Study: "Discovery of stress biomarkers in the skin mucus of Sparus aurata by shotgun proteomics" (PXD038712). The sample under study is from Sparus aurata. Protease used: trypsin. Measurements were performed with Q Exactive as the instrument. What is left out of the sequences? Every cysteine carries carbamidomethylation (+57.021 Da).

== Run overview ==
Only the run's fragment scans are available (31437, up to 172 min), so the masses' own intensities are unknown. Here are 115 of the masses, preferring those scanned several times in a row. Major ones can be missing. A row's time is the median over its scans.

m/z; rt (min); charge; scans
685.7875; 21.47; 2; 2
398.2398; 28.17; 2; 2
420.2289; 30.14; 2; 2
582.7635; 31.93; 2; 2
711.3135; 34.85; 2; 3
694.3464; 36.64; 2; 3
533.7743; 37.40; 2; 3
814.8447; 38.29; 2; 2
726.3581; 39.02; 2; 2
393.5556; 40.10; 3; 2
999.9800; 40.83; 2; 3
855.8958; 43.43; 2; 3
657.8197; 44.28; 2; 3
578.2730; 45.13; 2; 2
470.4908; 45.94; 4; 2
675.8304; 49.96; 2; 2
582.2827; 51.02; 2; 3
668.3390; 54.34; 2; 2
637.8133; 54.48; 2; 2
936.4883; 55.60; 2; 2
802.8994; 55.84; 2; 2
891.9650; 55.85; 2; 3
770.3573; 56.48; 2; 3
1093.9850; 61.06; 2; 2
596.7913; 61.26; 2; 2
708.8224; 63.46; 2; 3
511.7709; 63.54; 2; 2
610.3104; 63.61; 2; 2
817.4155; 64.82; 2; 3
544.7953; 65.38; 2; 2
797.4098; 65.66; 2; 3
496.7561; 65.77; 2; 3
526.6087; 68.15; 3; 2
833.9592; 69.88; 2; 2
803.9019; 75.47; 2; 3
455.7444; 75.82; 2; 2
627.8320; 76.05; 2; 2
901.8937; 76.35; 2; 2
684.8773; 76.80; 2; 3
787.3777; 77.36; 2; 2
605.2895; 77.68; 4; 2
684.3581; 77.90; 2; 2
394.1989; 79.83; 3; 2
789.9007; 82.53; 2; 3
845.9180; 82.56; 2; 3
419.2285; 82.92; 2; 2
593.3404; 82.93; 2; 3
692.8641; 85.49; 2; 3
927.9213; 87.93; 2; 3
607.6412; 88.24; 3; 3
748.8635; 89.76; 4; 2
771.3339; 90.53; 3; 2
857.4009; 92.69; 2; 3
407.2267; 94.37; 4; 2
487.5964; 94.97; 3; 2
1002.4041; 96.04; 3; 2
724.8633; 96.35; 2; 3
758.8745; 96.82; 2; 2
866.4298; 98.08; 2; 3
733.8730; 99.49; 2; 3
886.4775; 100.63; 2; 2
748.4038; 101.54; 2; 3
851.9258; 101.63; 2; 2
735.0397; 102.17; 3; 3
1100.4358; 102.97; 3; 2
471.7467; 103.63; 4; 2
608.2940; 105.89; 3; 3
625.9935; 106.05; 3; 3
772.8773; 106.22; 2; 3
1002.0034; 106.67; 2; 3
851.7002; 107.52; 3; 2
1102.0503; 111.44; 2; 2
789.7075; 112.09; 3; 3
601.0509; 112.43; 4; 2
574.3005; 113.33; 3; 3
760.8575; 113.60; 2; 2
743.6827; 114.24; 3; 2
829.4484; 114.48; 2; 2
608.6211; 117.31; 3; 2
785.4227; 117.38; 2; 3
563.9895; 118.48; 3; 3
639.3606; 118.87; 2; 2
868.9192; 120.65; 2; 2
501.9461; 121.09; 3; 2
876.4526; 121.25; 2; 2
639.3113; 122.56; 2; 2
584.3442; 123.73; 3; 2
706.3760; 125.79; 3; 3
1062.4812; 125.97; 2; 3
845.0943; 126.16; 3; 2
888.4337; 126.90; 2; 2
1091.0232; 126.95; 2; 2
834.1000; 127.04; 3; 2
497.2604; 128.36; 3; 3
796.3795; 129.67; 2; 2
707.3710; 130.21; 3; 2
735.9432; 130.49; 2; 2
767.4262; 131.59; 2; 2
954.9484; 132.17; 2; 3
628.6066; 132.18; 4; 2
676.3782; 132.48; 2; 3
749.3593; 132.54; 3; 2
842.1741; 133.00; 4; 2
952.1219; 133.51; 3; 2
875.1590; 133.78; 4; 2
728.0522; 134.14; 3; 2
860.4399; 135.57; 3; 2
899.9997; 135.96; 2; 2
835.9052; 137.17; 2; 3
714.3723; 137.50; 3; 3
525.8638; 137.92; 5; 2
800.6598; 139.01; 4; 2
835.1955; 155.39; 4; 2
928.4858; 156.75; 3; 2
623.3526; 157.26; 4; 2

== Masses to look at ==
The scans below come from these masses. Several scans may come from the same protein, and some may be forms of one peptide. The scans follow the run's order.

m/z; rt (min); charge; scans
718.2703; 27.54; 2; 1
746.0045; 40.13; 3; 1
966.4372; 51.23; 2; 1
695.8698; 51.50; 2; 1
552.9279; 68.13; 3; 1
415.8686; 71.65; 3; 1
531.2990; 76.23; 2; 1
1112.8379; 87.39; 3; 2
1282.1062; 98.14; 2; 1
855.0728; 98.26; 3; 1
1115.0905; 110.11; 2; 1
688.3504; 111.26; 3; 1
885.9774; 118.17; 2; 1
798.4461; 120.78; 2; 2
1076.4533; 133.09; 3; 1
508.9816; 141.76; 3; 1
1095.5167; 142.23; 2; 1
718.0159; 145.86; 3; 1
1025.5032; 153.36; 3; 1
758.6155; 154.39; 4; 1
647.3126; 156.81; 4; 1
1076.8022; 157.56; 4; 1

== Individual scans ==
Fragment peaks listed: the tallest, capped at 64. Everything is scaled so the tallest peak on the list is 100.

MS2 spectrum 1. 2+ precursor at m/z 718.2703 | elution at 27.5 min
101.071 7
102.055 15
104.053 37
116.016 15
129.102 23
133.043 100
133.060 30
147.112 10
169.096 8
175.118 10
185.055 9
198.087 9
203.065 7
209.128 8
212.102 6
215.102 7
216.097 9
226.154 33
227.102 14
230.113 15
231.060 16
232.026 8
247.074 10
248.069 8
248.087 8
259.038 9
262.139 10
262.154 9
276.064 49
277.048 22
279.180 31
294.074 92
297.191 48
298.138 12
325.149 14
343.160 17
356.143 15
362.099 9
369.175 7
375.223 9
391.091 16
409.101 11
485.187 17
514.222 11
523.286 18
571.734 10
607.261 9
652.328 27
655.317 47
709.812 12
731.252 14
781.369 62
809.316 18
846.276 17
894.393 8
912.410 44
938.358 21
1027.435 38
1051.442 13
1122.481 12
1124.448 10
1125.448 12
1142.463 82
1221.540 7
Best hit: KPAPEEEMDDCD (0.99)
Interpreted peaks: 133.043 [immonium C(cam)] | 294.074 [y2] | 1142.463 [b10] | 781.369 [b7] | 276.064 [y2-H2O] | 297.191 [b3] | 912.410 [b8] | 1027.435 [b9] | 104.053 [immonium M] | 226.154 [b2] | 279.180 [b3-H2O] | 652.328 [b6] | 523.286 [b5] | 485.187 [internal-PEEE] | 231.060 [internal-DD] | 391.091 [y3-H2O] | 102.055 [immonium E] | 356.143 [internal-PEE] | 731.252 [internal-PEEEMD] | 227.102 [internal-PE] | 298.138 [internal-APE] | 1125.448 [b10-H2O isotope] | 409.101 [y3] | 514.222 [b9++] | 571.734 [b10++] | 1124.448 [b10-H2O] | 247.074 [internal-MD] | 362.099 [internal-MDD] | 169.096 [internal-PA] | 209.128 [b2-NH3] | 894.393 [b8-H2O] | 203.065 [internal-DD-CO]

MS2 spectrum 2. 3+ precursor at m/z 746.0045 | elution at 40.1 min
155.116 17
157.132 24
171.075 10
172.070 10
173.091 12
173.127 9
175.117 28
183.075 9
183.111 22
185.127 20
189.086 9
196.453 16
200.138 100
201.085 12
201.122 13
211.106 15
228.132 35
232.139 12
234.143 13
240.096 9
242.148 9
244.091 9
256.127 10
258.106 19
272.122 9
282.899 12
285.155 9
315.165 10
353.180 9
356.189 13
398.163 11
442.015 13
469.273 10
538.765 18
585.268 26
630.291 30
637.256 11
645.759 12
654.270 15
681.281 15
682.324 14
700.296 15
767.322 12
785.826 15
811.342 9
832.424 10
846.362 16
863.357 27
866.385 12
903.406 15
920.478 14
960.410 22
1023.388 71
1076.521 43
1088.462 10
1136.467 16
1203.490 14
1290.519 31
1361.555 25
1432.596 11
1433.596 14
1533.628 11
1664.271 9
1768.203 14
Best hit: NLSTSLSTAASDQNTDSSGHSR (0.99)
Interpreted peaks: 200.138 [a2] | 228.132 [b2] | 1290.519 [y12] | 630.291 [y6] | 175.117 [y1] | 1361.555 [y13] | 960.410 [y9] | 846.362 [y8] | 211.106 [b2-NH3] | 681.281 [y13++] | 1203.490 [y11] | 1433.596 [y14 isotope] | 645.759 [y12++] | 767.322 [y15++] | 637.256 [y12-NH3++] | 1432.596 [y14] | 1533.628 [y15] | 1088.462 [y10] | 315.165 [b3]

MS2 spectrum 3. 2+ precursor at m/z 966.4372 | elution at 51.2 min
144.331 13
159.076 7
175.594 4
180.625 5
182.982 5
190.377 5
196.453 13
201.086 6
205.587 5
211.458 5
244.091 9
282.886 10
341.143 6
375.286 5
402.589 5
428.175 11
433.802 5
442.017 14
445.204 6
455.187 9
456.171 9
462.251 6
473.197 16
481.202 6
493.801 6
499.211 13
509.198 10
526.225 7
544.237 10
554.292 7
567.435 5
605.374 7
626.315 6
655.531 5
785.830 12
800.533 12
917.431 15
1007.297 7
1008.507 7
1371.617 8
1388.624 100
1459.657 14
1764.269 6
Best hit: SAENAAPTSADGSFTNTYK (0.90)
Interpreted peaks: 1388.624 [y13] | 473.197 [b5] | 917.431 [y8] | 1459.657 [y14] | 544.237 [b6] | 456.171 [b5-NH3] | 244.091 [internal-EN] | 455.187 [b5-H2O] | 159.076 [b2] | 526.225 [b6-H2O] | 626.315 [y5] | 445.204 [a5] | 201.086 [internal-AE]

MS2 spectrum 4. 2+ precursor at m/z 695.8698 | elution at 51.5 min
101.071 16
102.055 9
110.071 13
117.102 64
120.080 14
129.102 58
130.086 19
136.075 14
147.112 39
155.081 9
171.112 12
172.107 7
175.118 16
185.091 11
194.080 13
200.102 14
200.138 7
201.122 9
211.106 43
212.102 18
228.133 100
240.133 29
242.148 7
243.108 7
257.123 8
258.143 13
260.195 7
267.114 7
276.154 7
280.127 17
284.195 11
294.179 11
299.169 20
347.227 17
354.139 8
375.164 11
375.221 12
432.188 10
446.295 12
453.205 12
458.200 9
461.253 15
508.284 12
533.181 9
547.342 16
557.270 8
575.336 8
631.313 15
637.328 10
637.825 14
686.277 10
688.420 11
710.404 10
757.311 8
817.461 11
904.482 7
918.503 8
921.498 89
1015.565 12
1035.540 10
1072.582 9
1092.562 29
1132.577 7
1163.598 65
Best hit: VQAGNPNYTVSLK (0.99)
Interpreted peaks: 228.133 [b2] | 921.498 [y8] | 1163.598 [y11] | 129.102 [y1-H2O] | 211.106 [b2-NH3] | 147.112 [y1] | 1092.562 [y10] | 299.169 [b3] | 130.086 [y1-NH3] | 212.102 [internal-NP] | 347.227 [y3] | 547.342 [y5] | 101.071 [immonium Q] | 461.253 [y8++] | 200.102 [internal-QA] | 136.075 [immonium Y] | 637.825 [y12-H2O++ isotope] | 446.295 [y4] | 453.205 [b5-NH3] | 375.164 [internal-PNY] | 710.404 [y6] | 1035.540 [y9] | 637.328 [y12-H2O++] | 201.122 [internal-TV] | 257.123 [internal-QAG] | 172.107 [internal-QA-CO] | 260.195 [y2] | 200.138 [a2] | 243.108 [internal-AGN]

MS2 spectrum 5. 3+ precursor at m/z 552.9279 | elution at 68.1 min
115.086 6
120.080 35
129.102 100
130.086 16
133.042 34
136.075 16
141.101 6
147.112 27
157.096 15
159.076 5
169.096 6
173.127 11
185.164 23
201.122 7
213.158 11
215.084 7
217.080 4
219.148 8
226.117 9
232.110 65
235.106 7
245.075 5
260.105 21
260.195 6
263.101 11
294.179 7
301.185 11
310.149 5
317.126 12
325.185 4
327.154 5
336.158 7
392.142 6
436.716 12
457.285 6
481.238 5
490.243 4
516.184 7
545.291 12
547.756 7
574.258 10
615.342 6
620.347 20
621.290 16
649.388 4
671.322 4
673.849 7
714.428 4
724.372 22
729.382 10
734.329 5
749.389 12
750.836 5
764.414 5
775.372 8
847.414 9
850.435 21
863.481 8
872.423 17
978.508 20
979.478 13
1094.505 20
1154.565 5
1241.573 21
Best hit: GVCVFDETEYRPGK (0.99)
Interpreted peaks: 129.102 [a2] | 232.110 [internal-VC-CO] | 120.080 [immonium F] | 133.042 [immonium C(cam)] | 147.112 [y1] | 260.105 [internal-VC] | 850.435 [y7] | 1241.573 [y10] | 620.347 [y5] | 1094.505 [y9] | 136.075 [immonium Y] | 130.086 [y1-NH3] | 621.290 [y10++] | 157.096 [b2] | 979.478 [y8] | 317.126 [b3] | 749.389 [y6] | 263.101 [internal-FD] | 301.185 [y3] | 235.106 [internal-FD-CO] | 547.756 [y9++] | 457.285 [y4] | 392.142 [internal-FDE] | 750.836 [y12++] | 481.238 [y8-H2O++] | 245.075 [internal-DE] | 217.080 [internal-DE-CO] | 490.243 [y8++]

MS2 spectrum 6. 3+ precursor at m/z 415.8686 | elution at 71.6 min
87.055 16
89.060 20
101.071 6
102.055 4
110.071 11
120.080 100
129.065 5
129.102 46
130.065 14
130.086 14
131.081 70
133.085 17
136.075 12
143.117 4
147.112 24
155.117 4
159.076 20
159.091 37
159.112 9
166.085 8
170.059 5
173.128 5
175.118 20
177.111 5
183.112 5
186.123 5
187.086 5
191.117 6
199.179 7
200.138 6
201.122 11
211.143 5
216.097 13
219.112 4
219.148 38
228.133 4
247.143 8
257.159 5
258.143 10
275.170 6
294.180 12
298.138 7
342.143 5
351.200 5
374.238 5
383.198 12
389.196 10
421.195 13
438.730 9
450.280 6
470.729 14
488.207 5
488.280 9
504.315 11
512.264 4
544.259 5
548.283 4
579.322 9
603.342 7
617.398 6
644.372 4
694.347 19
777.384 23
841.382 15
Best hit: SAFVM(ox)DEFKR (0.99)
Interpreted peaks: 120.080 [immonium F] | 131.081 [a2] | 777.384 [y6-CH4SO] | 175.118 [y1] | 159.076 [b2] | 694.347 [y5] | 841.382 [y6] | 470.729 [y7++] | 421.195 [y6++] | 389.196 [y6-CH4SO++] | 579.322 [y4] | 438.730 [y7-CH4SO++] | 450.280 [y3] | 544.259 [y8++] | 102.055 [immonium E] | 512.264 [y8-CH4SO++]

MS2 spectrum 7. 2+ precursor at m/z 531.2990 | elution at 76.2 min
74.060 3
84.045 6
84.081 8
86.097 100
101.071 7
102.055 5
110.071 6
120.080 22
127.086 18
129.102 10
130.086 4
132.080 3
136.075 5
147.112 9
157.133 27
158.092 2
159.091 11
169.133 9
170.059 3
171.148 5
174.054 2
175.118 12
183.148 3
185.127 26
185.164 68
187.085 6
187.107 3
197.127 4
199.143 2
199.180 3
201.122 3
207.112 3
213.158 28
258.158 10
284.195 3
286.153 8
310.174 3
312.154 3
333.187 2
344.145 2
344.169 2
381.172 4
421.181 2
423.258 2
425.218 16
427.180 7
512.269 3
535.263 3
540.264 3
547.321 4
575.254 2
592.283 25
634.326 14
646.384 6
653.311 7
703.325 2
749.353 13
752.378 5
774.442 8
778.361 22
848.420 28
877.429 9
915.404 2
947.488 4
Best hit: VIPVDDLYK (0.99)
Interpreted peaks: 86.097 [immonium L/I] | 185.164 [a2] | 213.158 [b2] | 425.218 [y7++] | 129.102 [y1-H2O] | 147.112 [y1] | 84.081 [immonium K-NH3] | 427.180 [internal-PVDD] | 653.311 [y5] | 136.075 [immonium Y] | 752.378 [y6] | 130.086 [y1-NH3] | 540.264 [internal-PVDDL] | 310.174 [y2] | 312.154 [internal-PVD] | 423.258 [y3] | 703.325 [internal-PVDDLY] | 344.145 [internal-DDL]
Looks chimeric with: AIVWGMQTR, charge 2, m/z 531.28; its peaks: 175.118 [y1] | 185.127 [b2] | 284.195 [b3] | 535.263 [y4] | 592.283 [y5] | 778.361 [y6] | 877.429 [y7]

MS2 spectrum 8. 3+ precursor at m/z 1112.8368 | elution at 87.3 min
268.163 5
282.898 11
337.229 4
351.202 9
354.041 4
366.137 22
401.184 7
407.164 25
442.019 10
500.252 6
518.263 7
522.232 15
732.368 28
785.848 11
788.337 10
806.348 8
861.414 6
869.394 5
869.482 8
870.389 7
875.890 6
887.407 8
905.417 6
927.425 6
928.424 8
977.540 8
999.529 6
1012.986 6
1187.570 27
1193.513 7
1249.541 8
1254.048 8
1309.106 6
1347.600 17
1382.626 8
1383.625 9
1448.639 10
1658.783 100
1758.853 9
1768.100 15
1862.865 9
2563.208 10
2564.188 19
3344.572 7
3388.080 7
Best hit: (pyro)-QCVCDKVTMSVQCVPLTCPTQEPITCNK (0.90)
Interpreted peaks: 1658.783 [y14] | 732.368 [y6] | 1187.570 [y10] | 1347.600 [y11] | 522.232 [y4] | 1448.639 [y12] | 2563.208 [y22] | 861.414 [y7]

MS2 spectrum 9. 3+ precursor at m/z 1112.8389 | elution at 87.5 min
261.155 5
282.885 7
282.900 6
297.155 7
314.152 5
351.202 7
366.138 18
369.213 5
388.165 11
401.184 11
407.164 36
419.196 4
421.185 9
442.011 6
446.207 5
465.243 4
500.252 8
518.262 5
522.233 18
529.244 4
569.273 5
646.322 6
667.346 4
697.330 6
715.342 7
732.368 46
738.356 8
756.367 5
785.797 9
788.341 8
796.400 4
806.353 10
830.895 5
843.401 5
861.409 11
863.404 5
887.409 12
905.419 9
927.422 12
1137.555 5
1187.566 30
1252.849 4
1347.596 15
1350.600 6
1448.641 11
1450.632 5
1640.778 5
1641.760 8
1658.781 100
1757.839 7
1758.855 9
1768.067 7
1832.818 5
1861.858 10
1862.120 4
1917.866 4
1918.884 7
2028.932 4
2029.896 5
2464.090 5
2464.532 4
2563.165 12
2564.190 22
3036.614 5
Same precursor as scan 8 and at about the same time. The peaks in common include that scan's y4, y6, y7, y10, y11, y12, y14 and y22.
Best hit: (pyro)-QCVCDKVTMSVQCVPLTCPTQEPITCNK (0.90)
Interpreted peaks: 1658.781 [y14] | 732.368 [y6] | 1187.566 [y10] | 522.233 [y4] | 1347.596 [y11] | 2563.165 [y22] | 1448.641 [y12] | 861.409 [y7] | 388.165 [internal-VQC] | 1758.855 [y15 isotope] | 421.185 [y3] | 1641.760 [y14-NH3] | 715.342 [y6-NH3] | 1757.839 [y15] | 1918.884 [y16 isotope] | 569.273 [internal-PLTCP] | 446.207 [internal-MSVQ] | 843.401 [y7-H2O] | 1640.778 [y14-H2O] | 261.155 [y2] | 1917.866 [y16] | 419.196 [internal-VTMS]

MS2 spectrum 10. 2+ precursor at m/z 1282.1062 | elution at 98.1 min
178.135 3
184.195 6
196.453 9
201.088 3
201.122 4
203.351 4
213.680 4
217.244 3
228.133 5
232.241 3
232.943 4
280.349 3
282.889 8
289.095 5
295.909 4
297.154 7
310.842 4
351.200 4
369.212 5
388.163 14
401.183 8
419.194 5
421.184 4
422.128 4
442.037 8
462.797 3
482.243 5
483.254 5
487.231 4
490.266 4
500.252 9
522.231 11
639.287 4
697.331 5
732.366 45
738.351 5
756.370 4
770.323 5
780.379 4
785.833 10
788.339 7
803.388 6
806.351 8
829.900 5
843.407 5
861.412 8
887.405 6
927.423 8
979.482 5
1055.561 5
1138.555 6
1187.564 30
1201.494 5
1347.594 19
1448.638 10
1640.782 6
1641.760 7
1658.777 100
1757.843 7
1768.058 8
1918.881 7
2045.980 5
Compared with scan 8, this peptide measures about 773.29 Da lighter. The peaks in common include that scan's y4, y6, y7, y10, y11, y12 and y14.
Best hit: VTMSVQCVPLTCPTQEPITCNK (0.99)
Interpreted peaks: 1658.777 [y14] | 732.366 [y6] | 1187.564 [y10] | 1347.594 [y11] | 388.163 [internal-VQC] | 522.231 [y4] | 1448.638 [y12] | 500.252 [b5-H2O] | 861.412 [y7] | 401.183 [b4-H2O] | 806.351 [b7] | 1757.843 [y15] | 1641.760 [y14-NH3] | 788.339 [b7-H2O] | 887.405 [b8-H2O] | 419.194 [b4] | 289.095 [internal-QC] | 829.900 [y14++] | 228.133 [internal-VQ] | 201.122 [b2] | 421.184 [y3] | 487.231 [internal-VQCV]

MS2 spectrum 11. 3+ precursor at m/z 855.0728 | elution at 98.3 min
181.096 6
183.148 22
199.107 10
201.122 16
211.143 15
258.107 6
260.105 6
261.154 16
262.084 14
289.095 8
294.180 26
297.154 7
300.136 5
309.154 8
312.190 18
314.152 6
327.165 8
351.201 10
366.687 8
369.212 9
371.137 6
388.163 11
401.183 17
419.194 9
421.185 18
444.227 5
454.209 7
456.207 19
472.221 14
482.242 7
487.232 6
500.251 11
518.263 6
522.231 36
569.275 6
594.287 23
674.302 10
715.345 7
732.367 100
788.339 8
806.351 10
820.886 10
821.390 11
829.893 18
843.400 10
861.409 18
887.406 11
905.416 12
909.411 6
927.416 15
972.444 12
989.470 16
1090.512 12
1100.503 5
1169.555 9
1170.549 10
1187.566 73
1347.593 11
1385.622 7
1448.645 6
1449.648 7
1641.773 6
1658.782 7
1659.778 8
The same neutral mass as scan 10, at another charge and at about the same time. Recurring here: that scan's y4, y6, y7, y10, y11, y12, y14 and y14++.
Best hit: VTMSVQCVPLTCPTQEPITCNK (0.99)
Interpreted peaks: 732.367 [y6] | 1187.566 [y10] | 522.231 [y4] | 294.180 [internal-PLT-H2O] | 594.287 [y10++] | 183.148 [internal-PL-CO] | 456.207 [internal-PTQE] | 829.893 [y14++] | 421.185 [y3] | 861.409 [y7] | 312.190 [internal-PLT] | 401.183 [b4-H2O] | 989.470 [y8] | 201.122 [b2] | 261.154 [y2] | 211.143 [internal-PL] | 472.221 [internal-PLTC] | 262.084 [internal-TC] | 905.416 [b8] | 1090.512 [y9] | 972.444 [y8-NH3] | 821.390 [y14-H2O++ isotope] | 388.163 [internal-VQC] | 887.406 [b8-H2O] | 1347.593 [y11] | 500.251 [b5-H2O] | 806.351 [b7] | 1170.549 [y10-NH3] | 820.886 [y14-H2O++] | 843.400 [y7-H2O] | 674.302 [y11++] | 199.107 [internal-PT] | 1169.555 [y10-H2O] | 419.194 [b4] | 327.165 [internal-PTQ] | 366.687 [y6++] | 788.339 [b7-H2O] | 1659.778 [y14 isotope] | 289.095 [internal-QC] | 309.154 [y5-H2O++] | 715.345 [y6-NH3] | 1449.648 [y12 isotope] | 1658.782 [y14] | 518.263 [b5] | 314.152 [b3-H2O] | 258.107 [internal-QE] | 487.232 [internal-VQCV] | 569.275 [internal-PLTCP] | 1448.645 [y12] | 181.096 [internal-PT-H2O] | 260.105 [internal-CV]

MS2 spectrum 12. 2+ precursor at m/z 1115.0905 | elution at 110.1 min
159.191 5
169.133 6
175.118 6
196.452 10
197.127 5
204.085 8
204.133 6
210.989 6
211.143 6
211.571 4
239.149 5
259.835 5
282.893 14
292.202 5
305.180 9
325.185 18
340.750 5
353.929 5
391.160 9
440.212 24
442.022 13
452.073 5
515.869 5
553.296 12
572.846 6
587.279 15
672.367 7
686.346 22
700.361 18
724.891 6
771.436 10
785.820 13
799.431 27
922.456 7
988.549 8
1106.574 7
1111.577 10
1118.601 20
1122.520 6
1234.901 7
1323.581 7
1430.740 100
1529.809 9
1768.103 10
Best hit: IPVQDFVPNTPTSTQISVTGK (0.90)
Interpreted peaks: 1430.740 [y14] | 799.431 [b7] | 440.212 [internal-PVQD] | 686.346 [internal-PVQDFV] | 1118.601 [y11] | 325.185 [internal-PVQ] | 700.361 [b6] | 587.279 [internal-PVQDF] | 553.296 [b5] | 771.436 [a7] | 1111.577 [b10] | 391.160 [internal-QDF] | 305.180 [y3] | 1529.809 [y15] | 672.367 [a6] | 1106.574 [precursor-NH3++] | 211.143 [b2] | 169.133 [internal-PV-CO] | 204.133 [y2] | 292.202 [b3-H2O] | 197.127 [internal-PV]

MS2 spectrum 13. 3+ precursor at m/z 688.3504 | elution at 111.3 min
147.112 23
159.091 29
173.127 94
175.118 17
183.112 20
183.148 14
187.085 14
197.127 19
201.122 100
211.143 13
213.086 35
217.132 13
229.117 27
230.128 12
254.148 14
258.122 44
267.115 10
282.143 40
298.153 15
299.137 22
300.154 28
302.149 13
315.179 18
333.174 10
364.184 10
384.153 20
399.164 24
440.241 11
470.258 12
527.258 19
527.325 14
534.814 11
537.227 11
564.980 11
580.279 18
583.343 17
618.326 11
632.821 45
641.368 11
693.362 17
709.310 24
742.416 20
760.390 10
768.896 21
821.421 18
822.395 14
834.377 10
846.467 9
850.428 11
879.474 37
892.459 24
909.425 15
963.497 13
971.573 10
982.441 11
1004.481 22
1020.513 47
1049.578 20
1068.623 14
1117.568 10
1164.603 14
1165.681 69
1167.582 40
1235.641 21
Best hit: TVYYGMIADGIHTNPAALR (0.99)
Interpreted peaks: 201.122 [b2] | 173.127 [a2] | 879.474 [y8] | 768.896 [y15++] | 1235.641 [y12] | 742.416 [y7] | 384.153 [internal-YYG] | 1049.578 [y10] | 183.112 [b2-H2O] | 175.118 [y1] | 1164.603 [y11] | 527.325 [y5] | 302.149 [internal-GMI] | 440.241 [y8++] | 641.368 [y6] | 618.326 [y12++] | 850.428 [y16++] | 364.184 [b3] | 760.390 [y15-NH3++]
Looks chimeric with: EVAAPDWKPPPEATLVLTK, charge 3, m/z 688.05; its peaks: 147.112 [y1] | 229.117 [b2] | 300.154 [b3] | 971.573 [y9] | 1068.623 [y10] | 1165.681 [y11]

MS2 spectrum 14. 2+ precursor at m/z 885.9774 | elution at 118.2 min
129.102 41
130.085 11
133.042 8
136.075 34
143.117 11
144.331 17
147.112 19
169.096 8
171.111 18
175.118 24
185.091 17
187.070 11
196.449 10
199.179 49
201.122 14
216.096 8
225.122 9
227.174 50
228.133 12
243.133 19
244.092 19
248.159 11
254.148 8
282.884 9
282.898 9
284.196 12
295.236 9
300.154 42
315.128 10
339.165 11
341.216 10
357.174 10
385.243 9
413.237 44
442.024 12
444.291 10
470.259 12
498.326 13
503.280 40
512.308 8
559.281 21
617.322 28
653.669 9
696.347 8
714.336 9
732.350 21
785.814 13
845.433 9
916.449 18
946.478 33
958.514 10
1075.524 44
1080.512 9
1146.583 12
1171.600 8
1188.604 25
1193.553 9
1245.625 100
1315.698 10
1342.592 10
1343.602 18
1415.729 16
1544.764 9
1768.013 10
Best hit: LLEGIGLETLDNPSATK (0.99)
Interpreted peaks: 1245.625 [y12] | 227.174 [b2] | 199.179 [a2] | 1075.524 [y10] | 413.237 [b4] | 300.154 [internal-LEG] | 129.102 [y1-H2O] | 503.280 [y5] | 946.478 [y9] | 617.322 [y6] | 1188.604 [y11] | 732.350 [y7] | 147.112 [y1] | 243.133 [internal-LE] | 171.111 [internal-GI] | 185.091 [internal-PS] | 1415.729 [y14] | 228.133 [internal-GIG] | 284.196 [internal-IGL] | 187.070 [internal-EG] | 248.159 [y2] | 130.085 [y1-NH3] | 143.117 [internal-GI-CO] | 341.216 [internal-GIGL] | 357.174 [internal-EGIG] | 1544.764 [y15] | 385.243 [a4] | 714.336 [y7-H2O] | 225.122 [internal-LE-H2O] | 845.433 [y8]

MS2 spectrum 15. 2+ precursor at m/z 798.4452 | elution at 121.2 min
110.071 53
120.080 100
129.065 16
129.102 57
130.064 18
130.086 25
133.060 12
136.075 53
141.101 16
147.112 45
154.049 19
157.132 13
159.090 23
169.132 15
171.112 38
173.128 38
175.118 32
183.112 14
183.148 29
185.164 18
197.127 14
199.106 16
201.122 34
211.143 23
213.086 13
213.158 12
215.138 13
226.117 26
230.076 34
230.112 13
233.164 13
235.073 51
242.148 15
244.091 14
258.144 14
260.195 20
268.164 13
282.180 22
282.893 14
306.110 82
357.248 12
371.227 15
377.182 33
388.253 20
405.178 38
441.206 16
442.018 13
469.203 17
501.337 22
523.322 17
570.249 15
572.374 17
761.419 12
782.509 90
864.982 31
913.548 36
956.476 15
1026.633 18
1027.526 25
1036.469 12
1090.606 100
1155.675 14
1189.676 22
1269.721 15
Best hit: TPQNELMPIAIQLK (0.99)
Interpreted peaks: 782.509 [y7] | 129.102 [y1-H2O] | 147.112 [y1] | 171.112 [a2] | 913.548 [y8] | 130.086 [y1-NH3] | 282.180 [internal-PIA] | 501.337 [y4] | 260.195 [y2] | 388.253 [y3] | 1026.633 [y9] | 469.203 [internal-PQNE] | 523.322 [internal-PIAIQ] | 572.374 [y5] | 441.206 [b4] | 199.106 [b2] | 371.227 [y3-NH3] | 570.249 [b5] | 1269.721 [y11] | 1155.675 [y10]

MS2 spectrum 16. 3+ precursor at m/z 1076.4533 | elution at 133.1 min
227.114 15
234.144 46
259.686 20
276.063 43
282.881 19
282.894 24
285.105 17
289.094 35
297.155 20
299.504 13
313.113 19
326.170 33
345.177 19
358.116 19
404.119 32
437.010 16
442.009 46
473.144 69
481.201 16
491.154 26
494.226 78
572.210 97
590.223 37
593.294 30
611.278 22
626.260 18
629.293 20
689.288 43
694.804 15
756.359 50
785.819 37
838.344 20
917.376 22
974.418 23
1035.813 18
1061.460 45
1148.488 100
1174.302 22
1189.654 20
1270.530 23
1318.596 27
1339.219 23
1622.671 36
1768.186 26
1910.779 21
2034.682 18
Best hit: DCQSVVPVEMTACQGSCGLSSSMYVMESK (0.99)
Interpreted peaks: 1148.488 [y10] | 572.210 [b5-H2O] | 494.226 [y4] | 473.144 [b4-H2O] | 756.359 [y6] | 234.144 [y2] | 1061.460 [y9] | 276.063 [b2] | 689.288 [b6] | 590.223 [b5] | 1622.671 [y15] | 289.094 [internal-CQ] | 326.170 [internal-PVE] | 404.119 [b3] | 593.294 [y5] | 1318.596 [y12] | 491.154 [b4] | 974.418 [y8] | 1910.779 [y17] | 297.155 [y5++] | 629.293 [internal-PVEMTA] | 345.177 [y3-H2O]

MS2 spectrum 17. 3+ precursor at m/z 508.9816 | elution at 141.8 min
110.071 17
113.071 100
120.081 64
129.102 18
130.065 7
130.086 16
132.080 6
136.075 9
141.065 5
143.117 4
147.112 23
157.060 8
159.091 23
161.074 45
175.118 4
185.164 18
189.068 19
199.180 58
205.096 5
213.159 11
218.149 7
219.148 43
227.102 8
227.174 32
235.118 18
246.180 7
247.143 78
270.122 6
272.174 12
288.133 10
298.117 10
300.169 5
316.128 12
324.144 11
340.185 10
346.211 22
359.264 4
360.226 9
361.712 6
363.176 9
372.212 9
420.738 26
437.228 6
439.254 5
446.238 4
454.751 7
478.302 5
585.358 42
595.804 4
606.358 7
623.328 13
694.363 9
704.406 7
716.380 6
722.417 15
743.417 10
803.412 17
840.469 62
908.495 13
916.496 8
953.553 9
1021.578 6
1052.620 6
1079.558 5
Best hit: ILVFVIPHQFIAK (0.99)
Interpreted peaks: 120.081 [immonium F] | 840.469 [y7] | 199.180 [a2] | 227.174 [b2] | 420.738 [y7++] | 147.112 [y1] | 346.211 [internal-VFV] | 129.102 [y1-H2O] | 110.071 [immonium H] | 130.086 [y1-NH3] | 623.328 [internal-PHQFI] | 743.417 [y6] | 694.363 [internal-PHQFIA] | 953.553 [y8] | 363.176 [internal-PHQ] | 372.212 [y6++] | 360.226 [internal-LVF] | 606.358 [y5] | 218.149 [y2] | 1052.620 [y9] | 478.302 [y4]
Looks chimeric with: FGLQYLSSGHFLR, charge 3, m/z 508.94; its peaks: 175.118 [y1] | 205.096 [b2] | 446.238 [b4] | 716.380 [y6] | 803.412 [y7] | 916.496 [y8] | 1079.558 [y9]

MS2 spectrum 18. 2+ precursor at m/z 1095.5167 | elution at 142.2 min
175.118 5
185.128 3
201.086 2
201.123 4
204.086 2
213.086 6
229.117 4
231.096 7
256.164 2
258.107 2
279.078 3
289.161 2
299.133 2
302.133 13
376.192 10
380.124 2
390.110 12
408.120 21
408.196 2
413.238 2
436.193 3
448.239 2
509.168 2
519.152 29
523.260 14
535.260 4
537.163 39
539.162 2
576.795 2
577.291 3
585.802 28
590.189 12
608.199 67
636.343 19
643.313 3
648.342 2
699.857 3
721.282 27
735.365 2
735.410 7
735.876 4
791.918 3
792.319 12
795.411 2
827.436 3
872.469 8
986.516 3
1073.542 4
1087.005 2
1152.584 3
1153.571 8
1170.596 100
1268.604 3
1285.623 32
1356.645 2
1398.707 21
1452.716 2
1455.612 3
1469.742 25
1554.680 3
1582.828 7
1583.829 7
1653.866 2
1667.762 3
Best hit: DIIDSQYTDQWYTLSDVK (0.60) or EGILGCESFGQEEFYIRR (0.10) or anything else (0.30)
Interpreted peaks (top candidate): 201.123 [a2] | 229.117 [b2] | 1087.005 [precursor-NH3++] | 448.239 [y4]

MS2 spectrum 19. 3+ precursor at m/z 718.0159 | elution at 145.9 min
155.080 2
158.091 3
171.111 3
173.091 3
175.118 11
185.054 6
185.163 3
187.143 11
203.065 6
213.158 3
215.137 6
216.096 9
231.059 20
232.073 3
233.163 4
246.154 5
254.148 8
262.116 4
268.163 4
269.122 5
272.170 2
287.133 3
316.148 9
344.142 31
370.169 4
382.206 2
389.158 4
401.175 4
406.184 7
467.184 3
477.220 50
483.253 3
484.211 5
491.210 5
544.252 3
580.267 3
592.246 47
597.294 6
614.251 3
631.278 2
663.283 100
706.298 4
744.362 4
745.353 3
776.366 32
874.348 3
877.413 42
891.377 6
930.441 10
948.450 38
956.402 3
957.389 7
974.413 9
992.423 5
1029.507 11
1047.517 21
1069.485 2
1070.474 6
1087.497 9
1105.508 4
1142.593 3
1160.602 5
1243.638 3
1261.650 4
Best hit: DDLFNTNATIVATLADACAR (0.99)
Interpreted peaks: 663.283 [y6] | 477.220 [y4] | 592.246 [y5] | 877.413 [y8] | 948.450 [y9] | 776.366 [y7] | 344.142 [b3] | 1047.517 [y10] | 231.059 [b2] | 187.143 [internal-TI-CO] | 175.118 [y1] | 1029.507 [y10-H2O] | 930.441 [y9-H2O] | 974.413 [b9-H2O] | 316.148 [a3] | 1087.497 [b10-H2O] | 216.096 [internal-NT] | 406.184 [y3] | 891.377 [b8] | 203.065 [a2] | 215.137 [internal-TI] | 491.210 [b4] | 1160.602 [y11] | 992.423 [b9] | 269.122 [internal-TNA-H2O] | 246.154 [y2] | 1105.508 [b10] | 389.158 [y3-NH3] | 1261.650 [y12] | 401.175 [internal-NTNA] | 706.298 [b6] | 262.116 [internal-FN] | 171.111 [internal-VA] | 185.163 [internal-IV-CO] | 1142.593 [y11-H2O] | 287.133 [internal-TNA] | 1243.638 [y12-H2O] | 874.348 [b8-NH3] | 213.158 [internal-IV] | 232.073 [internal-AC] | 173.091 [internal-AT] | 158.091 [y1-NH3] | 155.080 [internal-AT-H2O]

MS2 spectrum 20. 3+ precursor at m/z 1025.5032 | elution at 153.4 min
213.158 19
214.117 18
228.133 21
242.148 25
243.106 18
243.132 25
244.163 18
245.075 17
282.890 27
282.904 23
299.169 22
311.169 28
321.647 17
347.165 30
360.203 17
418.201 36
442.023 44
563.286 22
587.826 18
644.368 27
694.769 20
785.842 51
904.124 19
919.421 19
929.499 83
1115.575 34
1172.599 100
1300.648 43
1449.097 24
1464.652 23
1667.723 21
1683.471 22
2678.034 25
Best hit: SANM(ox)LAQETAQLEEQLQGWGEVILAGDR selected as M+1 (0.85) or anything else (0.15)
Interpreted peaks: 1172.599 [y11] | 929.499 [y9] | 1300.648 [y12] | 418.201 [y4] | 1115.575 [y10] | 347.165 [y3] | 644.368 [y6] | 242.148 [internal-LAG] | 299.169 [internal-LQG]

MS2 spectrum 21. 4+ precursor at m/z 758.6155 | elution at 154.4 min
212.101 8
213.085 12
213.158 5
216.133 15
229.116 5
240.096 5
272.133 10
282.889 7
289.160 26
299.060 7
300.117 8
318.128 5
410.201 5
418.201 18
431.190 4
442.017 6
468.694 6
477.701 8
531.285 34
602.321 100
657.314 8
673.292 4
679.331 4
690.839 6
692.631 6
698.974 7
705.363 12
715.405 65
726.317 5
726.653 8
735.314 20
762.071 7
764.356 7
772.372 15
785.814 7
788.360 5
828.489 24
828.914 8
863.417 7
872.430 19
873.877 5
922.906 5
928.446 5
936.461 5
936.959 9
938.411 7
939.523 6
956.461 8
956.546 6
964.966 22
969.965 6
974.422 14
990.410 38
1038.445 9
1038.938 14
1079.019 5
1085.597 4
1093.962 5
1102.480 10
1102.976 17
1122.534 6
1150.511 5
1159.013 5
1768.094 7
Best hit: (ac)-STSKSNM(ox)SDLGQSLYAM(ox)AEQLIALENR (0.90)
Interpreted peaks: 602.321 [y5] | 715.405 [y6] | 531.285 [y4] | 289.160 [y2] | 828.489 [y7] | 418.201 [y3] | 1102.976 [b20++ isotope] | 216.133 [internal-SK] | 1038.938 [b19++ isotope] | 213.085 [b2-H2O] | 1102.480 [b20++] | 272.133 [y2-NH3] | 1038.445 [b19++] | 300.117 [b3-H2O] | 938.411 [b17++] | 956.546 [y8] | 939.523 [y8-NH3] | 1159.013 [b21++] | 318.128 [b3] | 1093.962 [b20-NH3++] | 229.116 [internal-DL] | 679.331 [y24++++] | 1085.597 [y9]

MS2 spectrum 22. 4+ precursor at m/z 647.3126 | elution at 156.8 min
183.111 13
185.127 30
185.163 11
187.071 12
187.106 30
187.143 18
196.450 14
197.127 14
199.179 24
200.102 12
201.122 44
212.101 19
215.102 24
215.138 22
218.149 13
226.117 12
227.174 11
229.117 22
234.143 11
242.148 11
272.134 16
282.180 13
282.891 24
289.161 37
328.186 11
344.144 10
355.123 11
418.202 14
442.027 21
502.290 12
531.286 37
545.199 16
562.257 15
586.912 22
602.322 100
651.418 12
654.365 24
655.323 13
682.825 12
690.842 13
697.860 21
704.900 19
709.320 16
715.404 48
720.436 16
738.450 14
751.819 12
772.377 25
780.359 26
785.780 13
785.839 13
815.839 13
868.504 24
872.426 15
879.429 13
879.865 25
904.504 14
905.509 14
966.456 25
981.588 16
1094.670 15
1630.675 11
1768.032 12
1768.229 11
Against scan 21, this peptide measures about 445.21 Da lighter. The peaks in common include scan 21's y2, y3, y4, y5 and y6.
Best hit: SNM(ox)SDLGQSLYAM(ox)AEQLIALENR (0.90)
Interpreted peaks: 602.322 [y5] | 715.404 [y6] | 289.161 [y2] | 531.286 [y4] | 272.134 [y2-NH3] | 418.202 [y3] | 1630.675 [b15]

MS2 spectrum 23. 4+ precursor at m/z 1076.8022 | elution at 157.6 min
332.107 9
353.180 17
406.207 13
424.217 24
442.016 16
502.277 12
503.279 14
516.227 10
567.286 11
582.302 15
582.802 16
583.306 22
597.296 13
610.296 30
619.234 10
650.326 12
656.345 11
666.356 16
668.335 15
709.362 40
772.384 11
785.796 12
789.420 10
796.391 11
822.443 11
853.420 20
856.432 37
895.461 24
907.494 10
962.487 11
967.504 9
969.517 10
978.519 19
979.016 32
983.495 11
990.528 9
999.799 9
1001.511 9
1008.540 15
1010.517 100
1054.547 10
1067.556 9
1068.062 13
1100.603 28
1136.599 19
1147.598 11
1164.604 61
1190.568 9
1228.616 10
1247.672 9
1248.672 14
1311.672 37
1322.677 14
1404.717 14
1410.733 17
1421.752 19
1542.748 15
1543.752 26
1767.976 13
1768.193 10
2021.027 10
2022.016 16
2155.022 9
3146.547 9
Best hit: GATPQAAAQVLQWVSFADSEIIPPASAWVFPTLGIM(ox)QFNK selected as M+1 (0.90)
Interpreted peaks: 1010.517 [y18++] | 1164.604 [y10] | 1311.672 [y11] | 979.016 [y18-CH4SO++ isotope] | 610.296 [internal-PPASAW] | 1100.603 [y10-CH4SO] | 424.217 [internal-PPASA] | 895.461 [b10] | 583.306 [y10++ isotope] | 853.420 [y7] | 1136.599 [b12] | 1421.752 [b14] | 978.519 [y18-CH4SO++] | 1410.733 [y12] | 353.180 [internal-PPAS] | 582.802 [y10++] | 668.335 [b8] | 1008.540 [b11] | 1404.717 [b14-NH3] | 1248.672 [y11-CH4SO isotope] | 1322.677 [b13] | 597.296 [b7] | 650.326 [b8-H2O] | 656.345 [y11++] | 567.286 [internal-PQAAAQ] | 796.391 [b9] | 789.420 [y7-CH4SO] | 990.528 [b11-H2O] | 1067.556 [y9] | 1247.672 [y11-CH4SO] | 332.107 [internal-DSE] | 1001.511 [y18-H2O++]

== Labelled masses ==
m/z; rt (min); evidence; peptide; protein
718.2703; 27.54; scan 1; KPAPEEEMDDCD; EEF1G
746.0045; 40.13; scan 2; NLSTSLSTAASDQNTDSSGHSR; SHROOM2
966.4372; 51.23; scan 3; SAENAAPTSADGSFTNTYK; SHROOM2
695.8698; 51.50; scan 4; VQAGNPNYTVSLK; AP1B1
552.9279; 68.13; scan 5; GVCVFDETEYRPGK; Mucin-2-like (A0A671WQB2)
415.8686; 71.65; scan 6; SAFVM(ox)DEFKR; EEF1G
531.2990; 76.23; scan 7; VIPVDDLYK; Mucin-2-like (A0A671WQB2)
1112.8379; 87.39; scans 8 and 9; (pyro)-QCVCDKVTMSVQCVPLTCPTQEPITCNK; Mucin-2-like (A0A671WQB2)
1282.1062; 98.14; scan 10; VTMSVQCVPLTCPTQEPITCNK; Mucin-2-like (A0A671WQB2)
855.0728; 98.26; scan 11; VTMSVQCVPLTCPTQEPITCNK; Mucin-2-like (A0A671WQB2)
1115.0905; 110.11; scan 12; IPVQDFVPNTPTSTQISVTGK; Complement C3-like (A0A671XQY0)
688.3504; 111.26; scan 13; TVYYGMIADGIHTNPAALR; AMDHD2
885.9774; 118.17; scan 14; LLEGIGLETLDNPSATK; DNAJC13
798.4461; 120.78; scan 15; TPQNELMPIAIQLK; Lipoxygenase domain-containing protein (A0A671X1L3)
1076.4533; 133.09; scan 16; DCQSVVPVEMTACQGSCGLSSSMYVMESK; Mucin-2-like (A0A671WQB2)
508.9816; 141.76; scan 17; ILVFVIPHQFIAK; Glycerol-3-phosphate dehydrogenase [NAD(+)] (A0A671WUQ5)
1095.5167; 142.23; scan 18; DIIDSQYTDQWYTLSDVK (uncertain); ESYT1, if the peptide is right
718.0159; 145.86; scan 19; DDLFNTNATIVATLADACAR; MDH2
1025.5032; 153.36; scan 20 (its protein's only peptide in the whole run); SANM(ox)LAQETAQLEEQLQGWGEVILAGDR selected as M+1; ARL6IP1 (rests on one peptide)
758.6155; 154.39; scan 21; (ac)-STSKSNM(ox)SDLGQSLYAM(ox)AEQLIALENR; Complement C1q-like protein 4 (A0A671VUP3)
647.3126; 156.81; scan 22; SNM(ox)SDLGQSLYAM(ox)AEQLIALENR; Complement C1q-like protein 4 (A0A671VUP3)
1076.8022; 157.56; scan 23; GATPQAAAQVLQWVSFADSEIIPPASAWVFPTLGIM(ox)QFNK selected as M+1; EEF1G

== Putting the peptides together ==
- Scans 1, 6 and 23: 3 peptides of Eukaryotic translation elongation factor 1 gamma (EEF1G, A0A671VRJ6). These scans cover residues 86-125, 256-267 and 286-295 of its 429 residues.
- Scans 2 and 3: 2 peptides of Shroom family member 2 (SHROOM2, A0A671WB49). These scans cover residues 510-531 and 750-768 of its 1650 residues.
- Scans 5, 7, 8, 9, 10, 11 and 16: 5 peptides of Mucin-2-like (A0A671WQB2). These scans cover residues 2438-2446, 2574-2601, 2654-2667 and 2815-2843 of its 2935 residues.
- Scans 21 and 22: 2 peptides of Complement C1q-like protein 4 (LOC115590163, A0A671VUP3). These scans cover residues 2-28 of its 168 residues.